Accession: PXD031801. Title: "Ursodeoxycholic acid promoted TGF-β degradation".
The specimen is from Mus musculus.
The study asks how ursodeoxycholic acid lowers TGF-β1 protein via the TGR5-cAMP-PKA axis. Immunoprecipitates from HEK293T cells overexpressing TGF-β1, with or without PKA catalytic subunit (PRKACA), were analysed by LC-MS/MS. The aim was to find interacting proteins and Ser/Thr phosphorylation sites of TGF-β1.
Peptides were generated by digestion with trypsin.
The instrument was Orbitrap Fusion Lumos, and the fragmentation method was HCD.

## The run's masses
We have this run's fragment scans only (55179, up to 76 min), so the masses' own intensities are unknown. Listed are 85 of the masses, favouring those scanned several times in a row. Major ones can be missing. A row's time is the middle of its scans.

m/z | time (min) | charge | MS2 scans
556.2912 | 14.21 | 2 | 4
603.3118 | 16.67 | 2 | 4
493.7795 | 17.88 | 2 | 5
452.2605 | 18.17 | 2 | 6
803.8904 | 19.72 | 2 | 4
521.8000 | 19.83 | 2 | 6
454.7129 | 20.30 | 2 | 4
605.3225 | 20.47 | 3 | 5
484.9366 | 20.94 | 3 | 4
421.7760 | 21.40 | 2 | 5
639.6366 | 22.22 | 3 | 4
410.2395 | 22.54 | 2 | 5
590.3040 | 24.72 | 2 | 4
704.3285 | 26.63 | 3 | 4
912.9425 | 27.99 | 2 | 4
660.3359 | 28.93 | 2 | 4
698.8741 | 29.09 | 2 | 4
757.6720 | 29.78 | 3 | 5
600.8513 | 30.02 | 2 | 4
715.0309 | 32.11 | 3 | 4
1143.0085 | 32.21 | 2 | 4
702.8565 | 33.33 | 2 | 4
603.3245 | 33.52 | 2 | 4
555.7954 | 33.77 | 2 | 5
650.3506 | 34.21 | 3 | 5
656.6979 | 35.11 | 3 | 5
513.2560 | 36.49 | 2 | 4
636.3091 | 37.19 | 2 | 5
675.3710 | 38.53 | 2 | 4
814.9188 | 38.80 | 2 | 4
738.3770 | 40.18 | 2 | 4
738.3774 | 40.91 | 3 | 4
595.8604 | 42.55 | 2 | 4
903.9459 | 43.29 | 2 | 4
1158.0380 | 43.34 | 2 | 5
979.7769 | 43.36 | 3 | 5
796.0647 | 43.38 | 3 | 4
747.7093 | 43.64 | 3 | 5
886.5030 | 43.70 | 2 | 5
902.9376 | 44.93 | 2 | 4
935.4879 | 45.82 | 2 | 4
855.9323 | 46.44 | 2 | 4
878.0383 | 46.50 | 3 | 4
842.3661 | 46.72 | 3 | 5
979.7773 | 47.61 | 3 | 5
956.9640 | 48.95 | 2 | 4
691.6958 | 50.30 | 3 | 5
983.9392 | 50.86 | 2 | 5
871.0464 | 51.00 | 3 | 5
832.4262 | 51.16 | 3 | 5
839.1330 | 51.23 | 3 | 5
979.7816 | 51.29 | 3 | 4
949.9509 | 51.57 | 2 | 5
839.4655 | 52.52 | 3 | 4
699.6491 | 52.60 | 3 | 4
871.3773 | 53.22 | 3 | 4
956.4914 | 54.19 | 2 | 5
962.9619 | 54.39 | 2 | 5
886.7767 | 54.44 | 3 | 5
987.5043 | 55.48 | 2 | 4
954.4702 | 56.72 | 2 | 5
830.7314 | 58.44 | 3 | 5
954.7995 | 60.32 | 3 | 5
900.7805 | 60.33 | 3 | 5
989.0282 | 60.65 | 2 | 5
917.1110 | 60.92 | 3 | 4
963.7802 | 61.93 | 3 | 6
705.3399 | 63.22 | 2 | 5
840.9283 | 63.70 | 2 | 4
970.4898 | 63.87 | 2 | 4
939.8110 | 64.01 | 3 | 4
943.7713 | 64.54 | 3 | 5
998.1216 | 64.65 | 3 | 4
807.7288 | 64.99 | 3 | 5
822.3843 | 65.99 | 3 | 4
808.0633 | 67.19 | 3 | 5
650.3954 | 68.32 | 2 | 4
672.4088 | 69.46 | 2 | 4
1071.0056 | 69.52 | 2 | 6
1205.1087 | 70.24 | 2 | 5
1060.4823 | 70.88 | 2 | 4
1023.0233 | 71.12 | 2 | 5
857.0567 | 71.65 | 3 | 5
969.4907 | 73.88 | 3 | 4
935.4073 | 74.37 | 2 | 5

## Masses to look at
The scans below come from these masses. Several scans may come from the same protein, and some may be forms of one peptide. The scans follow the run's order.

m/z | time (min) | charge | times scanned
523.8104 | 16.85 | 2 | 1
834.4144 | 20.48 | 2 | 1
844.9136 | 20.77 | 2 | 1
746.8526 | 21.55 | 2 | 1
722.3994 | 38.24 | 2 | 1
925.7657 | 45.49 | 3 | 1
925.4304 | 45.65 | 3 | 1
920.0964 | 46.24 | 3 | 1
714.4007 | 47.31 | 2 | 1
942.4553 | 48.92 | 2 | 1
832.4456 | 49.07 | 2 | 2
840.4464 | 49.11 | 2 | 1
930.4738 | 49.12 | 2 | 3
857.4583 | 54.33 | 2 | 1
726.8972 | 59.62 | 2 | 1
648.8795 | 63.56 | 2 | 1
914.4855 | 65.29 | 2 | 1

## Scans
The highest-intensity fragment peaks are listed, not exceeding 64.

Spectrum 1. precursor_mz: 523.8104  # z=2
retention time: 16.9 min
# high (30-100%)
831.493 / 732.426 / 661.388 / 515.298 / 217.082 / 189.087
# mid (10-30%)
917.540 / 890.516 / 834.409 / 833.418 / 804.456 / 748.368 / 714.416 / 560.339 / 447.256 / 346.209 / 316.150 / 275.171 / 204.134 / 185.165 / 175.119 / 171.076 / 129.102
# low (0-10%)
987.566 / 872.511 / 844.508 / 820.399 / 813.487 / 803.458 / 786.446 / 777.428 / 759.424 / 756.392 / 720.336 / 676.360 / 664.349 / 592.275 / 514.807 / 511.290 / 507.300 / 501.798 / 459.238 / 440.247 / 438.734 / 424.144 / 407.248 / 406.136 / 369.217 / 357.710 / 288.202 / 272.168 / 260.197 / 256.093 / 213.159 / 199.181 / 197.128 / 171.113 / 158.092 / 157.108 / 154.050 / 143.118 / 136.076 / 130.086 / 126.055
Identified fragments: 175.119 -> y1 +R | 288.202 -> y2 +L | 664.349 -> y6 | 777.428 -> y7 +L | 890.516 -> y8 +I | 759.424 -> b7 | 872.511 -> b8 +L | 157.108 -> y1-H2O | 158.092 -> y1-NH3 | 844.508 -> a8 | 514.807 -> p-H2O^2 | 515.298 -> p-NH3^2
Assignment: RILMGSTLR
ID confidence: high
Could also be: none in contention
Probably co-isolated: SEVATLTAAGK, charge 2, m/z 524.29; its peaks: 204.134 -> y2 | 217.082 -> b2 | 275.171 -> y3 | 316.150 -> b3 | 346.209 -> y4 | 447.256 -> y5 | 560.339 -> y6 | 661.388 -> y7 | 732.426 -> y8 | 831.493 -> y9

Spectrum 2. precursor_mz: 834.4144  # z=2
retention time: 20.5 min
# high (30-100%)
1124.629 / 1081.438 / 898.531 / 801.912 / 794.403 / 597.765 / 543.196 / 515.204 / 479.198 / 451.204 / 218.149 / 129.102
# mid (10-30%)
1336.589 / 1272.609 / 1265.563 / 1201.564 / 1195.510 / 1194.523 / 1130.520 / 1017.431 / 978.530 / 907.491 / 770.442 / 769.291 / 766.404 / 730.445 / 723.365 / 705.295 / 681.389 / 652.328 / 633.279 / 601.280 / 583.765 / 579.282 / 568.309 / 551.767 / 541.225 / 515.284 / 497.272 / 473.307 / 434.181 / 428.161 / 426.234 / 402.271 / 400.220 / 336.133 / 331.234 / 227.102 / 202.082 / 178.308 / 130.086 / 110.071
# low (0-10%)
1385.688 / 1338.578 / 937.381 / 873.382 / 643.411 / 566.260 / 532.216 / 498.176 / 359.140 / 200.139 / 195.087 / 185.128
Identified fragments: none
Assignment: no reliable match
A peptide near this m/z would explain some peaks: SNM(+15.99)GHPEPASGLAALAK, charge 2, m/z 833.92; its peaks: 202.082 -> b2 | 218.149 -> y2 | 331.234 -> y3 | 402.271 -> y4 | 473.307 -> y5 | 543.196 -> b5 | 643.411 -> y7 | 730.445 -> y8 | 769.291 -> b7 | 898.531 -> y10 | 937.381 -> b9 | 1081.438 -> b11 | 1124.629 -> y12 | 1194.523 -> b12 | 1265.563 -> b13 | 1336.589 -> b14

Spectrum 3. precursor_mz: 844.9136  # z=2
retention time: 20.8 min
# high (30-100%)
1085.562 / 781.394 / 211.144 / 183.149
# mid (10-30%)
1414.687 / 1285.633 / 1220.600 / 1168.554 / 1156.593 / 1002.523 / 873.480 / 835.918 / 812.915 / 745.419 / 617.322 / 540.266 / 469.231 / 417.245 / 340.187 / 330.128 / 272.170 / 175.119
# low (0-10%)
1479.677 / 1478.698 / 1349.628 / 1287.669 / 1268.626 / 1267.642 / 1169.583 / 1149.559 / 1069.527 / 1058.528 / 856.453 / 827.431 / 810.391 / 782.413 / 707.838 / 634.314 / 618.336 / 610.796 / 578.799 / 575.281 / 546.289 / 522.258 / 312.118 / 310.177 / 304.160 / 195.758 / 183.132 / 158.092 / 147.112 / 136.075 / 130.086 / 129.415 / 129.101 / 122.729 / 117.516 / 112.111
Identified fragments: 175.119 -> y1 +R | 304.160 -> y2 +E | 417.245 -> y3 +L | 546.289 -> y4 +E | 617.322 -> y5 +A | 745.419 -> y6 +K | 873.480 -> y7 +Q | 1002.523 -> y8 +E | 1149.559 -> y9 +M(+15.99) | 575.281 -> y9^2 | 1220.600 -> y10 +A | 610.796 -> y10^2 | 1349.628 -> y11 +E | 211.144 -> b2 +(+26.02)-AL | 340.187 -> b3 +E | 469.231 -> b4 +E | 540.266 -> b5 +A | 158.092 -> y1-NH3 | 856.453 -> y7-NH3 | 1085.562 -> y9-CH4SO | 1156.593 -> y10-CH4SO | 578.799 -> y10-CH4SO^2 | 1285.633 -> y11-CH4SO | 1414.687 -> y12-CH4SO | 522.258 -> b5-H2O | 183.149 -> a2 | 812.915 -> p-CH4SO^2 | 312.118 -> internal EEA-H2O | 330.128 -> internal EEA
Assignment: (+26.02)-ALEEAM(+15.99)EQKAELER
ID confidence: high
Could also be: none in contention

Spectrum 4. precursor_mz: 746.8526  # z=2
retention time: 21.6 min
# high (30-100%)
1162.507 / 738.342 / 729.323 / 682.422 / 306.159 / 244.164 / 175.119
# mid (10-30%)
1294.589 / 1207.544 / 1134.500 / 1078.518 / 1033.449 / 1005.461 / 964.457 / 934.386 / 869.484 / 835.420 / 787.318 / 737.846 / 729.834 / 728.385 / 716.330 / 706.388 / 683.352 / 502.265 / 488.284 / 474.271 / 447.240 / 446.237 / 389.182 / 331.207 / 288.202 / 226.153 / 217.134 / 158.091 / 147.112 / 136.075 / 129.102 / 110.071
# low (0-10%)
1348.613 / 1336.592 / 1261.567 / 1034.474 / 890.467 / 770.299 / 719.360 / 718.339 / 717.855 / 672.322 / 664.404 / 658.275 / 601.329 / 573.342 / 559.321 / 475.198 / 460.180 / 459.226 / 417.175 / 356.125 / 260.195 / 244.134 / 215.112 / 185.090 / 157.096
Identified fragments: 175.119 -> y1 +R | 331.207 -> y3 +VG | 559.321 -> y5 +VE | 706.388 -> y6 +F | 835.420 -> y7 +E | 964.457 -> y8 +E | 1078.518 -> y9 +N | 1207.544 -> y10 +E | 1294.589 -> y11 +S | 658.275 -> b5 | 787.318 -> b6 +E | 934.386 -> b7 +F | 1033.449 -> b8 +V | 1162.507 -> b9 +E | 1261.567 -> b10 +V | 158.091 -> y1-NH3 | 215.112 -> y2-NH3 | 770.299 -> b6-NH3 | 1005.461 -> a8 | 1134.500 -> a9 | 737.846 -> p-H2O^2 | 738.342 -> p-NH3^2
Assignment: (+42.01)-RSENEEFVEVGR
ID confidence: moderate
Could also be: none in contention

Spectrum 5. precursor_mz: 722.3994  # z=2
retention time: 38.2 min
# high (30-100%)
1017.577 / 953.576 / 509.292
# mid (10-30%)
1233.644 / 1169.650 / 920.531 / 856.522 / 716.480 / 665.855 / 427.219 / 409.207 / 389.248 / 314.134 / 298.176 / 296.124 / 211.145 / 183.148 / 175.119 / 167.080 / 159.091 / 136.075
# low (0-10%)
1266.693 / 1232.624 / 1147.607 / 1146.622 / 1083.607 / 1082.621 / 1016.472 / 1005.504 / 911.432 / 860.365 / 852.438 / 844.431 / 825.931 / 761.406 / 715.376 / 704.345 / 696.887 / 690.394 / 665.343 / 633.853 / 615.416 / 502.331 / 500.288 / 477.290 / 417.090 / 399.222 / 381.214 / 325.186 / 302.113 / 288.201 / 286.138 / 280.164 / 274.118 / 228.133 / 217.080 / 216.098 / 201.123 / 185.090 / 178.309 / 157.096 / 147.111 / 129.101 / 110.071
Identified fragments: 175.119 -> y1 +R | 288.201 -> y2 +I | 389.248 -> y3 +T | 502.331 -> y4 +L | 615.416 -> y5 +L | 716.480 -> y6 +T | 920.531 -> y8 +GM(+15.99) | 1017.577 -> y9 +P | 509.292 -> y9^2 | 1146.622 -> y10 +E | 1233.644 -> y11 +S | 665.855 -> y12^2 +P | 211.145 -> b2 +LP | 298.176 -> b3 +S | 427.219 -> b4 +E | 856.522 -> y8-CH4SO | 953.576 -> y9-CH4SO | 477.290 -> y9-CH4SO^2 | 500.288 -> y9-H2O^2 | 1082.621 -> y10-CH4SO | 1169.650 -> y11-CH4SO | 633.853 -> y12-CH4SO^2 | 280.164 -> b3-H2O | 409.207 -> b4-H2O | 183.148 -> a2 | 399.222 -> a4 | 690.394 -> p-CH4SO^2 | 157.096 -> internal PS-CO | 167.080 -> internal PS-H2O | 185.090 -> internal PS | 217.080 -> internal SE | 296.124 -> internal PSE-H2O | 314.134 -> internal PSE
Assignment: LPSEPGM(+15.99)TLLTIR
ID confidence: very high
Could also be: none in contention

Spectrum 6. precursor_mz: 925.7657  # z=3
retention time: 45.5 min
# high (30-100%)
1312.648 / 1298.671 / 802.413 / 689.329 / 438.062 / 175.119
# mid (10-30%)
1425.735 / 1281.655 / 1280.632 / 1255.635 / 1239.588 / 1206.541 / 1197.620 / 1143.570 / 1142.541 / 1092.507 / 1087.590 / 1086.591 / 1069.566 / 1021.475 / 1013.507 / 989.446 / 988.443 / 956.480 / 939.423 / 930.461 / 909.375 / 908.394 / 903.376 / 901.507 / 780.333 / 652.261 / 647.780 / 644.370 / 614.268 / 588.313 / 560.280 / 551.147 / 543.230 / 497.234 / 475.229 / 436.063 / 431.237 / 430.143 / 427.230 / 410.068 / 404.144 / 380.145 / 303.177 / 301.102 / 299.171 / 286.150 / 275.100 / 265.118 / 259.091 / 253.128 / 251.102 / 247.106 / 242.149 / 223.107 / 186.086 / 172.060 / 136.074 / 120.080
Identified fragments: 175.119 -> y1 +R | 303.177 -> y2 +Q | 431.237 -> y3 +Q | 560.280 -> y4 +E | 689.329 -> y5 +E | 802.413 -> y6 +L | 930.461 -> y7 +Q | 1206.541 -> y9 +EM(+15.99) | 259.091 -> b2 +EE | 652.261 -> b5 +QHQ | 780.333 -> b6 +Q | 908.394 -> b7 +Q | 1021.475 -> b8 +I | 1092.507 -> b9 +A | 1239.588 -> b10 +F | 286.150 -> y2-NH3 | 1013.507 -> y8-CH4SO | 1142.541 -> y9-CH4SO | 1255.635 -> y10-CH4SO | 989.446 -> y16-NH3^2 | 120.080 -> F immonium
Assignment: EEQHQQQIAFSELEM(+15.99)QLEEQQR selected as M+1
ID confidence: very high
Could also be: none in contention

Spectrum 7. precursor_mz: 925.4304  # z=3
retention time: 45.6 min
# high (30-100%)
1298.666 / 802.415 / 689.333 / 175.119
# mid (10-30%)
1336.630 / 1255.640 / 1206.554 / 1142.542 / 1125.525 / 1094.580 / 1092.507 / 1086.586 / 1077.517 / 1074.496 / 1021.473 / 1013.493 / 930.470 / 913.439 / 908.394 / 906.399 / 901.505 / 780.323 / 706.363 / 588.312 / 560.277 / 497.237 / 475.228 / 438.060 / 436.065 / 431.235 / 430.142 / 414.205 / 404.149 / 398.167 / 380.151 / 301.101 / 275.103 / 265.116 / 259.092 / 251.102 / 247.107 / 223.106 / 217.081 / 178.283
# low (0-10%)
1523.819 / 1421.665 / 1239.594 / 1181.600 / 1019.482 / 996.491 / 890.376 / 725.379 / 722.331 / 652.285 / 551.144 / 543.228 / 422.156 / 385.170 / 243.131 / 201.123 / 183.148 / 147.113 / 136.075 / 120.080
Identified fragments: 175.119 -> y1 +R | 431.235 -> y3 +QQ | 560.277 -> y4 +E | 689.333 -> y5 +E | 802.415 -> y6 +L | 930.470 -> y7 +Q | 1077.517 -> y8 +M(+15.99) | 1206.554 -> y9 +E | 259.092 -> b2 +EE | 780.323 -> b6 | 908.394 -> b7 +Q | 1021.473 -> b8 +I | 1092.507 -> b9 +A | 1239.594 -> b10 +F | 414.205 -> y3-NH3 | 913.439 -> y7-NH3 | 1142.542 -> y9-CH4SO | 1255.640 -> y10-CH4SO | 890.376 -> b7-H2O | 1074.496 -> b9-H2O | 120.080 -> F immonium
Assignment: EEQHQQQIAFSELEM(+15.99)QLEEQQR
ID confidence: very high
Could also be: none in contention

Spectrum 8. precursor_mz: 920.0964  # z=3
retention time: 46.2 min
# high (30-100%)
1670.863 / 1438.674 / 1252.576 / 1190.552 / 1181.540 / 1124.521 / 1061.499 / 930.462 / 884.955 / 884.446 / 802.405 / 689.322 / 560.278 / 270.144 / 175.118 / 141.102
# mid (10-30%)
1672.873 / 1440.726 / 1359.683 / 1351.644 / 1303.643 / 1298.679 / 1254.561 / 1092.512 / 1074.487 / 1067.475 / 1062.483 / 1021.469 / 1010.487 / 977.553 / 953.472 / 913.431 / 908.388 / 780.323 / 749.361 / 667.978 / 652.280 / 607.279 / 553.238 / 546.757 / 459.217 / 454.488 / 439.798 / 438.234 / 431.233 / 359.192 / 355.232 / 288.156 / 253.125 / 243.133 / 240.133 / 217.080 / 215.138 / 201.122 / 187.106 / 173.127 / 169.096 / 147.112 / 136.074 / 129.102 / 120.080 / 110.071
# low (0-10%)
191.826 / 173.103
Compared with scan 7, the neutral mass is about 16.00 Da lighter. Shared peaks include scan 7's b8, b9, y1, y3, y4, y5, y6 and y7. Shifted by that mass: scan 7's y8 to 1061.499, y9 to 1190.552.
Identified fragments: 175.118 -> y1 +R | 431.233 -> y3 +QQ | 560.278 -> y4 +E | 689.322 -> y5 +E | 802.405 -> y6 +L | 930.462 -> y7 +Q | 1061.499 -> y8 +M | 1190.552 -> y9 +E | 1303.643 -> y10 +L | 652.280 -> b5 | 780.323 -> b6 +Q | 908.388 -> b7 +Q | 1021.469 -> b8 +I | 1092.512 -> b9 +A | 546.757 -> b9^2 | 913.431 -> y7-NH3 | 1074.487 -> b9-H2O | 110.071 -> H immonium | 120.080 -> F immonium
Assignment: EEQHQQQIAFSELEMQLEEQQR
ID confidence: very high
Could also be: none in contention

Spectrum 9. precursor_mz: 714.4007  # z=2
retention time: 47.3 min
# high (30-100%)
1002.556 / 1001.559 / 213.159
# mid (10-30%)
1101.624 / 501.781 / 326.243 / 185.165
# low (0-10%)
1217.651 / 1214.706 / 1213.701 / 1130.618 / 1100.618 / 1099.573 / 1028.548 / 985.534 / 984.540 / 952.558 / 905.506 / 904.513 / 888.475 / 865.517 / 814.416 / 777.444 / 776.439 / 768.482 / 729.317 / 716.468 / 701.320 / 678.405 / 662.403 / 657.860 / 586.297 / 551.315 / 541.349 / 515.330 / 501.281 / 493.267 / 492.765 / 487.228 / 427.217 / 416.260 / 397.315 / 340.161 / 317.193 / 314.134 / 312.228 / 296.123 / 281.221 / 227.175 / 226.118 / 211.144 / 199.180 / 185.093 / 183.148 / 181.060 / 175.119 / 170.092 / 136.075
Relative to scan 5, the neutral mass is about 16.00 Da lighter. Shared peaks include that scan's b2, b4, y1 and y6. Shifted by that mass, divided by the ion's charge: scan 5's y8 to 904.513, y10 to 1130.618, y11 to 1217.651, y12^2 to 657.860.
Identified fragments: 175.119 -> y1 +R | 716.468 -> y6 | 904.513 -> y8 +GM | 1130.618 -> y10 +EP | 1217.651 -> y11 +S | 657.860 -> y12^2 +P | 211.144 -> b2 +LP | 427.217 -> b4 +SE | 984.540 -> y9-NH3 | 183.148 -> a2
Assignment: LPSEPGMTLLTIR
ID confidence: high
Could also be: none in contention

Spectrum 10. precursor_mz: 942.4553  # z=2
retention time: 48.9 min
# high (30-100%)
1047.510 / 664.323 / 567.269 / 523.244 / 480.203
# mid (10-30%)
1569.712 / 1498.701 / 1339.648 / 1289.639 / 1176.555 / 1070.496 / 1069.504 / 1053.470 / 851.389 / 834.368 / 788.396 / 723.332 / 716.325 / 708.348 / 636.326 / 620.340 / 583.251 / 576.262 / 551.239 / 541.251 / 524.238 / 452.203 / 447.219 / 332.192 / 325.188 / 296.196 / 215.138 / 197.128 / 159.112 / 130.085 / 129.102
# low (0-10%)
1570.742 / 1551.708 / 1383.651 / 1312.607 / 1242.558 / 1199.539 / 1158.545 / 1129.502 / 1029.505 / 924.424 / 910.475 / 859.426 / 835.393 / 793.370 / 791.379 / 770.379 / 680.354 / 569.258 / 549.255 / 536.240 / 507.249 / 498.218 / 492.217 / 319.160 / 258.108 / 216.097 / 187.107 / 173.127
Identified fragments: 332.192 -> y3 +GQK | 447.219 -> y4 +D | 576.262 -> y5 +E | 723.332 -> y6 +F | 851.389 -> y7 +Q | 1047.510 -> y9 +PV | 1176.555 -> y10 +E | 1289.639 -> y11 +L | 835.393 -> y15^2 | 215.138 -> b2 +LT | 708.348 -> b7 | 129.102 -> y1-H2O | 130.085 -> y1-NH3 | 834.368 -> y7-NH3 | 1029.505 -> y9-H2O | 1158.545 -> y10-H2O | 197.128 -> b2-H2O | 296.196 -> b3-H2O | 680.354 -> a7 | 325.188 -> internal PVQ | 716.325 -> internal PVQFED
Assignment: LTVADALEPVQFEDGQK with an aluminium ion in place of three protons (+23.958 Da) (unlocalised)
ID confidence: high
Could also be: none in contention

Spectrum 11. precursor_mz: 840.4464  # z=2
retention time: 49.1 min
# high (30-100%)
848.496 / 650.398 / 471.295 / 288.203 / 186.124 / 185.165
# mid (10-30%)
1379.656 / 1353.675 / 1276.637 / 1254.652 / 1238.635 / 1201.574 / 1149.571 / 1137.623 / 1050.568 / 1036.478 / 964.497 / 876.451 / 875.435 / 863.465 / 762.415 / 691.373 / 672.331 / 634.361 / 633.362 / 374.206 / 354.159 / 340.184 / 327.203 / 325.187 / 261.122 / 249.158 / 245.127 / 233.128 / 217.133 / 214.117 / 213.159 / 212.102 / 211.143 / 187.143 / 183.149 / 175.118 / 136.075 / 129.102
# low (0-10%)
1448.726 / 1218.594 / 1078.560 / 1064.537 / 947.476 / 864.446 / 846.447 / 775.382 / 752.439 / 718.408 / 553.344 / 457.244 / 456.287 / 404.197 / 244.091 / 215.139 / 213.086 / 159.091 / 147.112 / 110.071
Identified fragments: 175.118 -> y1 +R | 288.203 -> y2 +L | 456.287 -> y4 +PA | 553.344 -> y5 +P | 650.398 -> y6 +P | 848.496 -> y8 +PT | 1050.568 -> y9 +W(+15.99) | 1137.623 -> y10 +S | 1238.635 -> y11 +T | 1353.675 -> y12 +D | 214.117 -> b2 +NV | 327.203 -> b3 +L | 633.362 -> y6-NH3 | 1448.726 -> y13-H2O | 186.124 -> a2 | 159.091 -> W immonium
Assignment: NVLDTSW(+15.99)PTPPPALR
ID confidence: high
Could also be: none in contention

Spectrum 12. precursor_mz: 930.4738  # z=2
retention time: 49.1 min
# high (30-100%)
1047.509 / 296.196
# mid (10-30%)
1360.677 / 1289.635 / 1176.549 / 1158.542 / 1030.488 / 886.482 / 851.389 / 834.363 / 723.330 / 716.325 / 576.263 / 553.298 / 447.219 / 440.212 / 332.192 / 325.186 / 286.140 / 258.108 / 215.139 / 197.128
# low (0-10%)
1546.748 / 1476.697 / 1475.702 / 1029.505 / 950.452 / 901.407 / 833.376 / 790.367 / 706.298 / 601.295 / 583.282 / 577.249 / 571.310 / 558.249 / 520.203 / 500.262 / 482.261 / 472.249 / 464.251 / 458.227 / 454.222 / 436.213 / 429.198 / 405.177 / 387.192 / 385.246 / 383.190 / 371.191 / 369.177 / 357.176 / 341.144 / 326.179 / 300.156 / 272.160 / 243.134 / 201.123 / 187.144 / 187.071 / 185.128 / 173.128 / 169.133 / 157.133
Relative to scan 10, this peptide measures about 23.96 Da lighter. Shared peaks include that scan's y3, y4, y5, y6, y7, y9, y10 and y11.
Identified fragments: 332.192 -> y3 +GQK | 447.219 -> y4 +D | 576.263 -> y5 +E | 723.330 -> y6 +F | 851.389 -> y7 +Q | 950.452 -> y8 +V | 1047.509 -> y9 +P | 1176.549 -> y10 +E | 1289.635 -> y11 +L | 1360.677 -> y12 +A | 1475.702 -> y13 +D | 1546.748 -> y14 +A | 215.139 -> b2 +LT | 385.246 -> b4 +VA | 571.310 -> b6 +DA | 558.249 -> y5-H2O | 706.298 -> y6-NH3 | 833.376 -> y7-H2O | 834.363 -> y7-NH3 | 1029.505 -> y9-H2O | 1030.488 -> y9-NH3 | 1158.542 -> y10-H2O | 197.128 -> b2-H2O | 296.196 -> b3-H2O | 482.261 -> b5-H2O | 553.298 -> b6-H2O | 187.144 -> a2 | 157.133 -> internal AL-CO | 173.128 -> internal TV-CO | 185.128 -> internal AL | 187.071 -> internal AD | 201.123 -> internal TV | 243.134 -> internal LE | 258.108 -> internal ADA | 272.160 -> internal TVA | 286.140 -> internal VAD | 300.156 -> internal DAL | 325.186 -> internal PVQ | 357.176 -> internal VADA | 371.191 -> internal ADAL | 405.177 -> internal QFE | 429.198 -> internal DALE | 520.203 -> internal QFED | 601.295 -> internal PVQFE | 716.325 -> internal PVQFED | 1476.697 -> y13 13C
Assignment: LTVADALEPVQFEDGQK
ID confidence: very high
Could also be: none in contention

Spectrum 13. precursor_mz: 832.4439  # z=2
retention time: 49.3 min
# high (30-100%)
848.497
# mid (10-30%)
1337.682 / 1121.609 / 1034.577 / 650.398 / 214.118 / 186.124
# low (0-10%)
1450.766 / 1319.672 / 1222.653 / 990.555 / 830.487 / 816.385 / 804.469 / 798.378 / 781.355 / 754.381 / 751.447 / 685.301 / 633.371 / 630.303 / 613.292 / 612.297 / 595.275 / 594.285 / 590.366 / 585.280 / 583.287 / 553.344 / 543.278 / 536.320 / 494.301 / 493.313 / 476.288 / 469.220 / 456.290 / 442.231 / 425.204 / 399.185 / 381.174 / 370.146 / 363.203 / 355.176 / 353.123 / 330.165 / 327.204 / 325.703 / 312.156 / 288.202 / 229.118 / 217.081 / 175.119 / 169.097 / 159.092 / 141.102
Relative to scan 11, the neutral mass is about 16.01 Da lighter. Recurring here: scan 11's b2, b3, y1, y2, y4, y5, y6 and y8. Moved by the same mass: that scan's y9 to 1034.577, y10 to 1121.609, y11 to 1222.653, y12 to 1337.682.
Identified fragments: 175.119 -> y1 +R | 288.202 -> y2 +L | 456.290 -> y4 +PA | 553.344 -> y5 +P | 650.398 -> y6 +P | 751.447 -> y7 +T | 848.497 -> y8 +P | 1034.577 -> y9 +W | 1121.609 -> y10 +S | 1222.653 -> y11 +T | 1337.682 -> y12 +D | 1450.766 -> y13 +L | 214.118 -> b2 +NV | 327.204 -> b3 +L | 442.231 -> b4 +D | 543.278 -> b5 +T | 630.303 -> b6 +S | 816.385 -> b7 +W | 536.320 -> y5-NH3 | 633.371 -> y6-NH3 | 830.487 -> y8-H2O | 1319.672 -> y12-H2O | 425.204 -> b4-NH3 | 612.297 -> b6-H2O | 798.378 -> b7-H2O | 186.124 -> a2 | 141.102 -> internal PA-CO | 169.097 -> internal PA | 217.081 -> internal DT | 229.118 -> internal LD | 312.156 -> internal LDT-H2O | 330.165 -> internal LDT | 363.203 -> internal PPPA | 476.288 -> internal PPPAL | 159.092 -> W immonium
Assignment: NVLDTSWPTPPPALR
ID confidence: very high
Could also be: none in contention

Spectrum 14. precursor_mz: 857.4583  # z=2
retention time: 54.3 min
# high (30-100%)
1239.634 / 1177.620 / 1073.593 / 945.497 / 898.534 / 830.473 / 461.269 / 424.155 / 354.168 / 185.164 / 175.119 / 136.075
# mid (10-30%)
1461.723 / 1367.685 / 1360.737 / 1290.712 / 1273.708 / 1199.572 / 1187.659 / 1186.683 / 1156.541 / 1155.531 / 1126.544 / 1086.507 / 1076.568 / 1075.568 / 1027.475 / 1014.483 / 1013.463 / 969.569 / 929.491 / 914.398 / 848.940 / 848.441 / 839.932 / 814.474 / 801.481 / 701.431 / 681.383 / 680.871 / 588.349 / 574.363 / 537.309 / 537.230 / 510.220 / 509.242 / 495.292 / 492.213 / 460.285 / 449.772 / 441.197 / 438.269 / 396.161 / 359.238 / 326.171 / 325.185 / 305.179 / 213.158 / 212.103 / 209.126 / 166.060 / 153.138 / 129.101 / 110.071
Identified fragments: 175.119 -> y1 +R | 359.238 -> y3 +AL | 460.285 -> y4 +T | 588.349 -> y5 +Q | 701.431 -> y6 +L | 830.473 -> y7 +E | 945.497 -> y8 +D | 1073.593 -> y9 +K | 537.309 -> y9^2 | 1186.683 -> y10 +L | 1273.708 -> y11 +S | 1360.737 -> y12 +S | 680.871 -> y12^2 | 354.168 -> b3 +(-17.03)-QEI | 441.197 -> b4 +S | 1013.463 -> b9 | 1126.544 -> b10 +L | 510.220 -> b5-H2O | 326.171 -> a3 | 848.441 -> p-H2O^2 | 848.940 -> p-NH3^2
Assignment: (-17.03)-QEISSLKDELQTALR
ID confidence: very high
Could also be: none in contention

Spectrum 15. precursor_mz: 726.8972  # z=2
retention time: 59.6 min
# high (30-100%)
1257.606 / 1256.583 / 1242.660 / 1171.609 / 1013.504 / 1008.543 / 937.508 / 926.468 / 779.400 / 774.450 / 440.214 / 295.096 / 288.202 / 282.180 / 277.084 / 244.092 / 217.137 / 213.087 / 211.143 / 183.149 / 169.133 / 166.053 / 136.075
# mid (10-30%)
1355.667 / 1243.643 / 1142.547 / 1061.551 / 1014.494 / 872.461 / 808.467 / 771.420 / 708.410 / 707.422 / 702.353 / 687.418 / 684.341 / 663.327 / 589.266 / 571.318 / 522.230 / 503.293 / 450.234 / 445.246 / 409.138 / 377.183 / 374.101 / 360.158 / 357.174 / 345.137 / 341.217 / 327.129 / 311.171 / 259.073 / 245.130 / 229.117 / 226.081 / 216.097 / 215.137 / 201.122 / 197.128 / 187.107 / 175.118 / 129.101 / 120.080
Identified fragments: 175.118 -> y1 +R | 288.202 -> y2 +I | 503.293 -> y4 +SQ | 687.418 -> y6 +AL | 774.450 -> y7 +S | 937.508 -> y8 +Y | 1008.543 -> y9 +A | 1171.609 -> y10 +Y | 1242.660 -> y11 +A | 211.143 -> b2 +(+26.02)-IA | 282.180 -> b3 +A | 445.246 -> b4 +Y | 183.149 -> a2 | 377.183 -> internal AAYA | 136.075 -> Y immonium
Assignment: (+26.02)-IAAYAYSALSQIR
ID confidence: high
Could also be: none in contention

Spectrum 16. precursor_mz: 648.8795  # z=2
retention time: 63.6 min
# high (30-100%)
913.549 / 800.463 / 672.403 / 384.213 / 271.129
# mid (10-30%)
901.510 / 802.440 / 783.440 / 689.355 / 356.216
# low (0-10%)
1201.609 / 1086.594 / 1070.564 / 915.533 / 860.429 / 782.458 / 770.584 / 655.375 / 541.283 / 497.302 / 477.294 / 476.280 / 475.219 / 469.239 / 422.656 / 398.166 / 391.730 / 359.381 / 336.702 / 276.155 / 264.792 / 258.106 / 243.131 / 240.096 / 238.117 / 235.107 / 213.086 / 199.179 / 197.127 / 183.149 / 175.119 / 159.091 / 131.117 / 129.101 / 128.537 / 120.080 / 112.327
Identified fragments: 175.119 -> y1 +R | 476.280 -> y4 +TIS | 672.403 -> y6 +PV | 336.702 -> y6^2 | 800.463 -> y7 +Q | 913.549 -> y8 +L | 271.129 -> b2 +(+27.99)-EL | 384.213 -> b3 +L | 497.302 -> b4 +L | 655.375 -> y6-NH3 | 782.458 -> y7-H2O | 783.440 -> y7-NH3 | 391.730 -> y7-H2O^2 | 243.131 -> a2 | 356.216 -> a3 | 197.127 -> internal PV
Assignment: (+27.99)-ELLLQPVTISR
ID confidence: high
Could also be: none in contention

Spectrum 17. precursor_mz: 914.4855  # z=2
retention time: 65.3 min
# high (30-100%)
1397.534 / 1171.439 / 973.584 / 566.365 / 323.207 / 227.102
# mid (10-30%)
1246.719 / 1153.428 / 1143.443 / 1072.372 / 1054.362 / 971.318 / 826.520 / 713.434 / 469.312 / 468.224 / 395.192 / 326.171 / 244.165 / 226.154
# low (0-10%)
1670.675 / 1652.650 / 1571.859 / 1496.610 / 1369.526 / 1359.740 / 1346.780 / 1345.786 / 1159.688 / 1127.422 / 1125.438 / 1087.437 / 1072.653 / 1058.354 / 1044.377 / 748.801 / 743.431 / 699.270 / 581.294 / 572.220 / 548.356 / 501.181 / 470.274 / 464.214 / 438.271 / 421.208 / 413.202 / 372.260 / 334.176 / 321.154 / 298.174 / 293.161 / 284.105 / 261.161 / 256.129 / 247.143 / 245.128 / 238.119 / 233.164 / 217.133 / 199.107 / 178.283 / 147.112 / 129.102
Identified fragments: none
Assignment: no confident match

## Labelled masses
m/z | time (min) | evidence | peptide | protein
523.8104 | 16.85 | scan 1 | RILMGSTLR | Prkar1a (or a close relative)
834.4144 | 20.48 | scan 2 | no label | -
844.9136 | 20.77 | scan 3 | (+26.02)-ALEEAM(+15.99)EQKAELER | -
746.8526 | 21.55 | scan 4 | (+42.01)-RSENEEFVEVGR (uncertain) | Prkar1a, if the peptide is right
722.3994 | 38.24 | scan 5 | LPSEPGM(+15.99)TLLTIR | Aida
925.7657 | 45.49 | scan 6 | EEQHQQQIAFSELEM(+15.99)QLEEQQR selected as M+1 | -
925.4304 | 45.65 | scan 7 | EEQHQQQIAFSELEM(+15.99)QLEEQQR | -
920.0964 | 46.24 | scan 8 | EEQHQQQIAFSELEMQLEEQQR | -
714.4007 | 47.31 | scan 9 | LPSEPGMTLLTIR | Aida
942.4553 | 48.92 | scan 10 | LTVADALEPVQFEDGQK + an aluminium ion in place of three protons (+23.958 Da) (site open) | Prkar1a
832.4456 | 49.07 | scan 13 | NVLDTSWPTPPPALR | -
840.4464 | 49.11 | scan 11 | NVLDTSW(+15.99)PTPPPALR | -
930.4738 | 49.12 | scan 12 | LTVADALEPVQFEDGQK | Prkar1a
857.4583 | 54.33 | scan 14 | (-17.03)-QEISSLKDELQTALR | -
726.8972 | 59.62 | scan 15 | (+26.02)-IAAYAYSALSQIR | -
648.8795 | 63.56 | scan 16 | (+27.99)-ELLLQPVTISR | Arpc4
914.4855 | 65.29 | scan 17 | no label | -

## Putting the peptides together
- Scans 1, 10 and 12: 2 peptides of cAMP-dependent protein kinase type I-alpha regulatory subunit (Prkar1a, Q9DBC7). These scans cover residues 233-241 and 265-281 of its 381 residues. 1 of the peptides could also come from a close relative. Scan 4 may belong here too.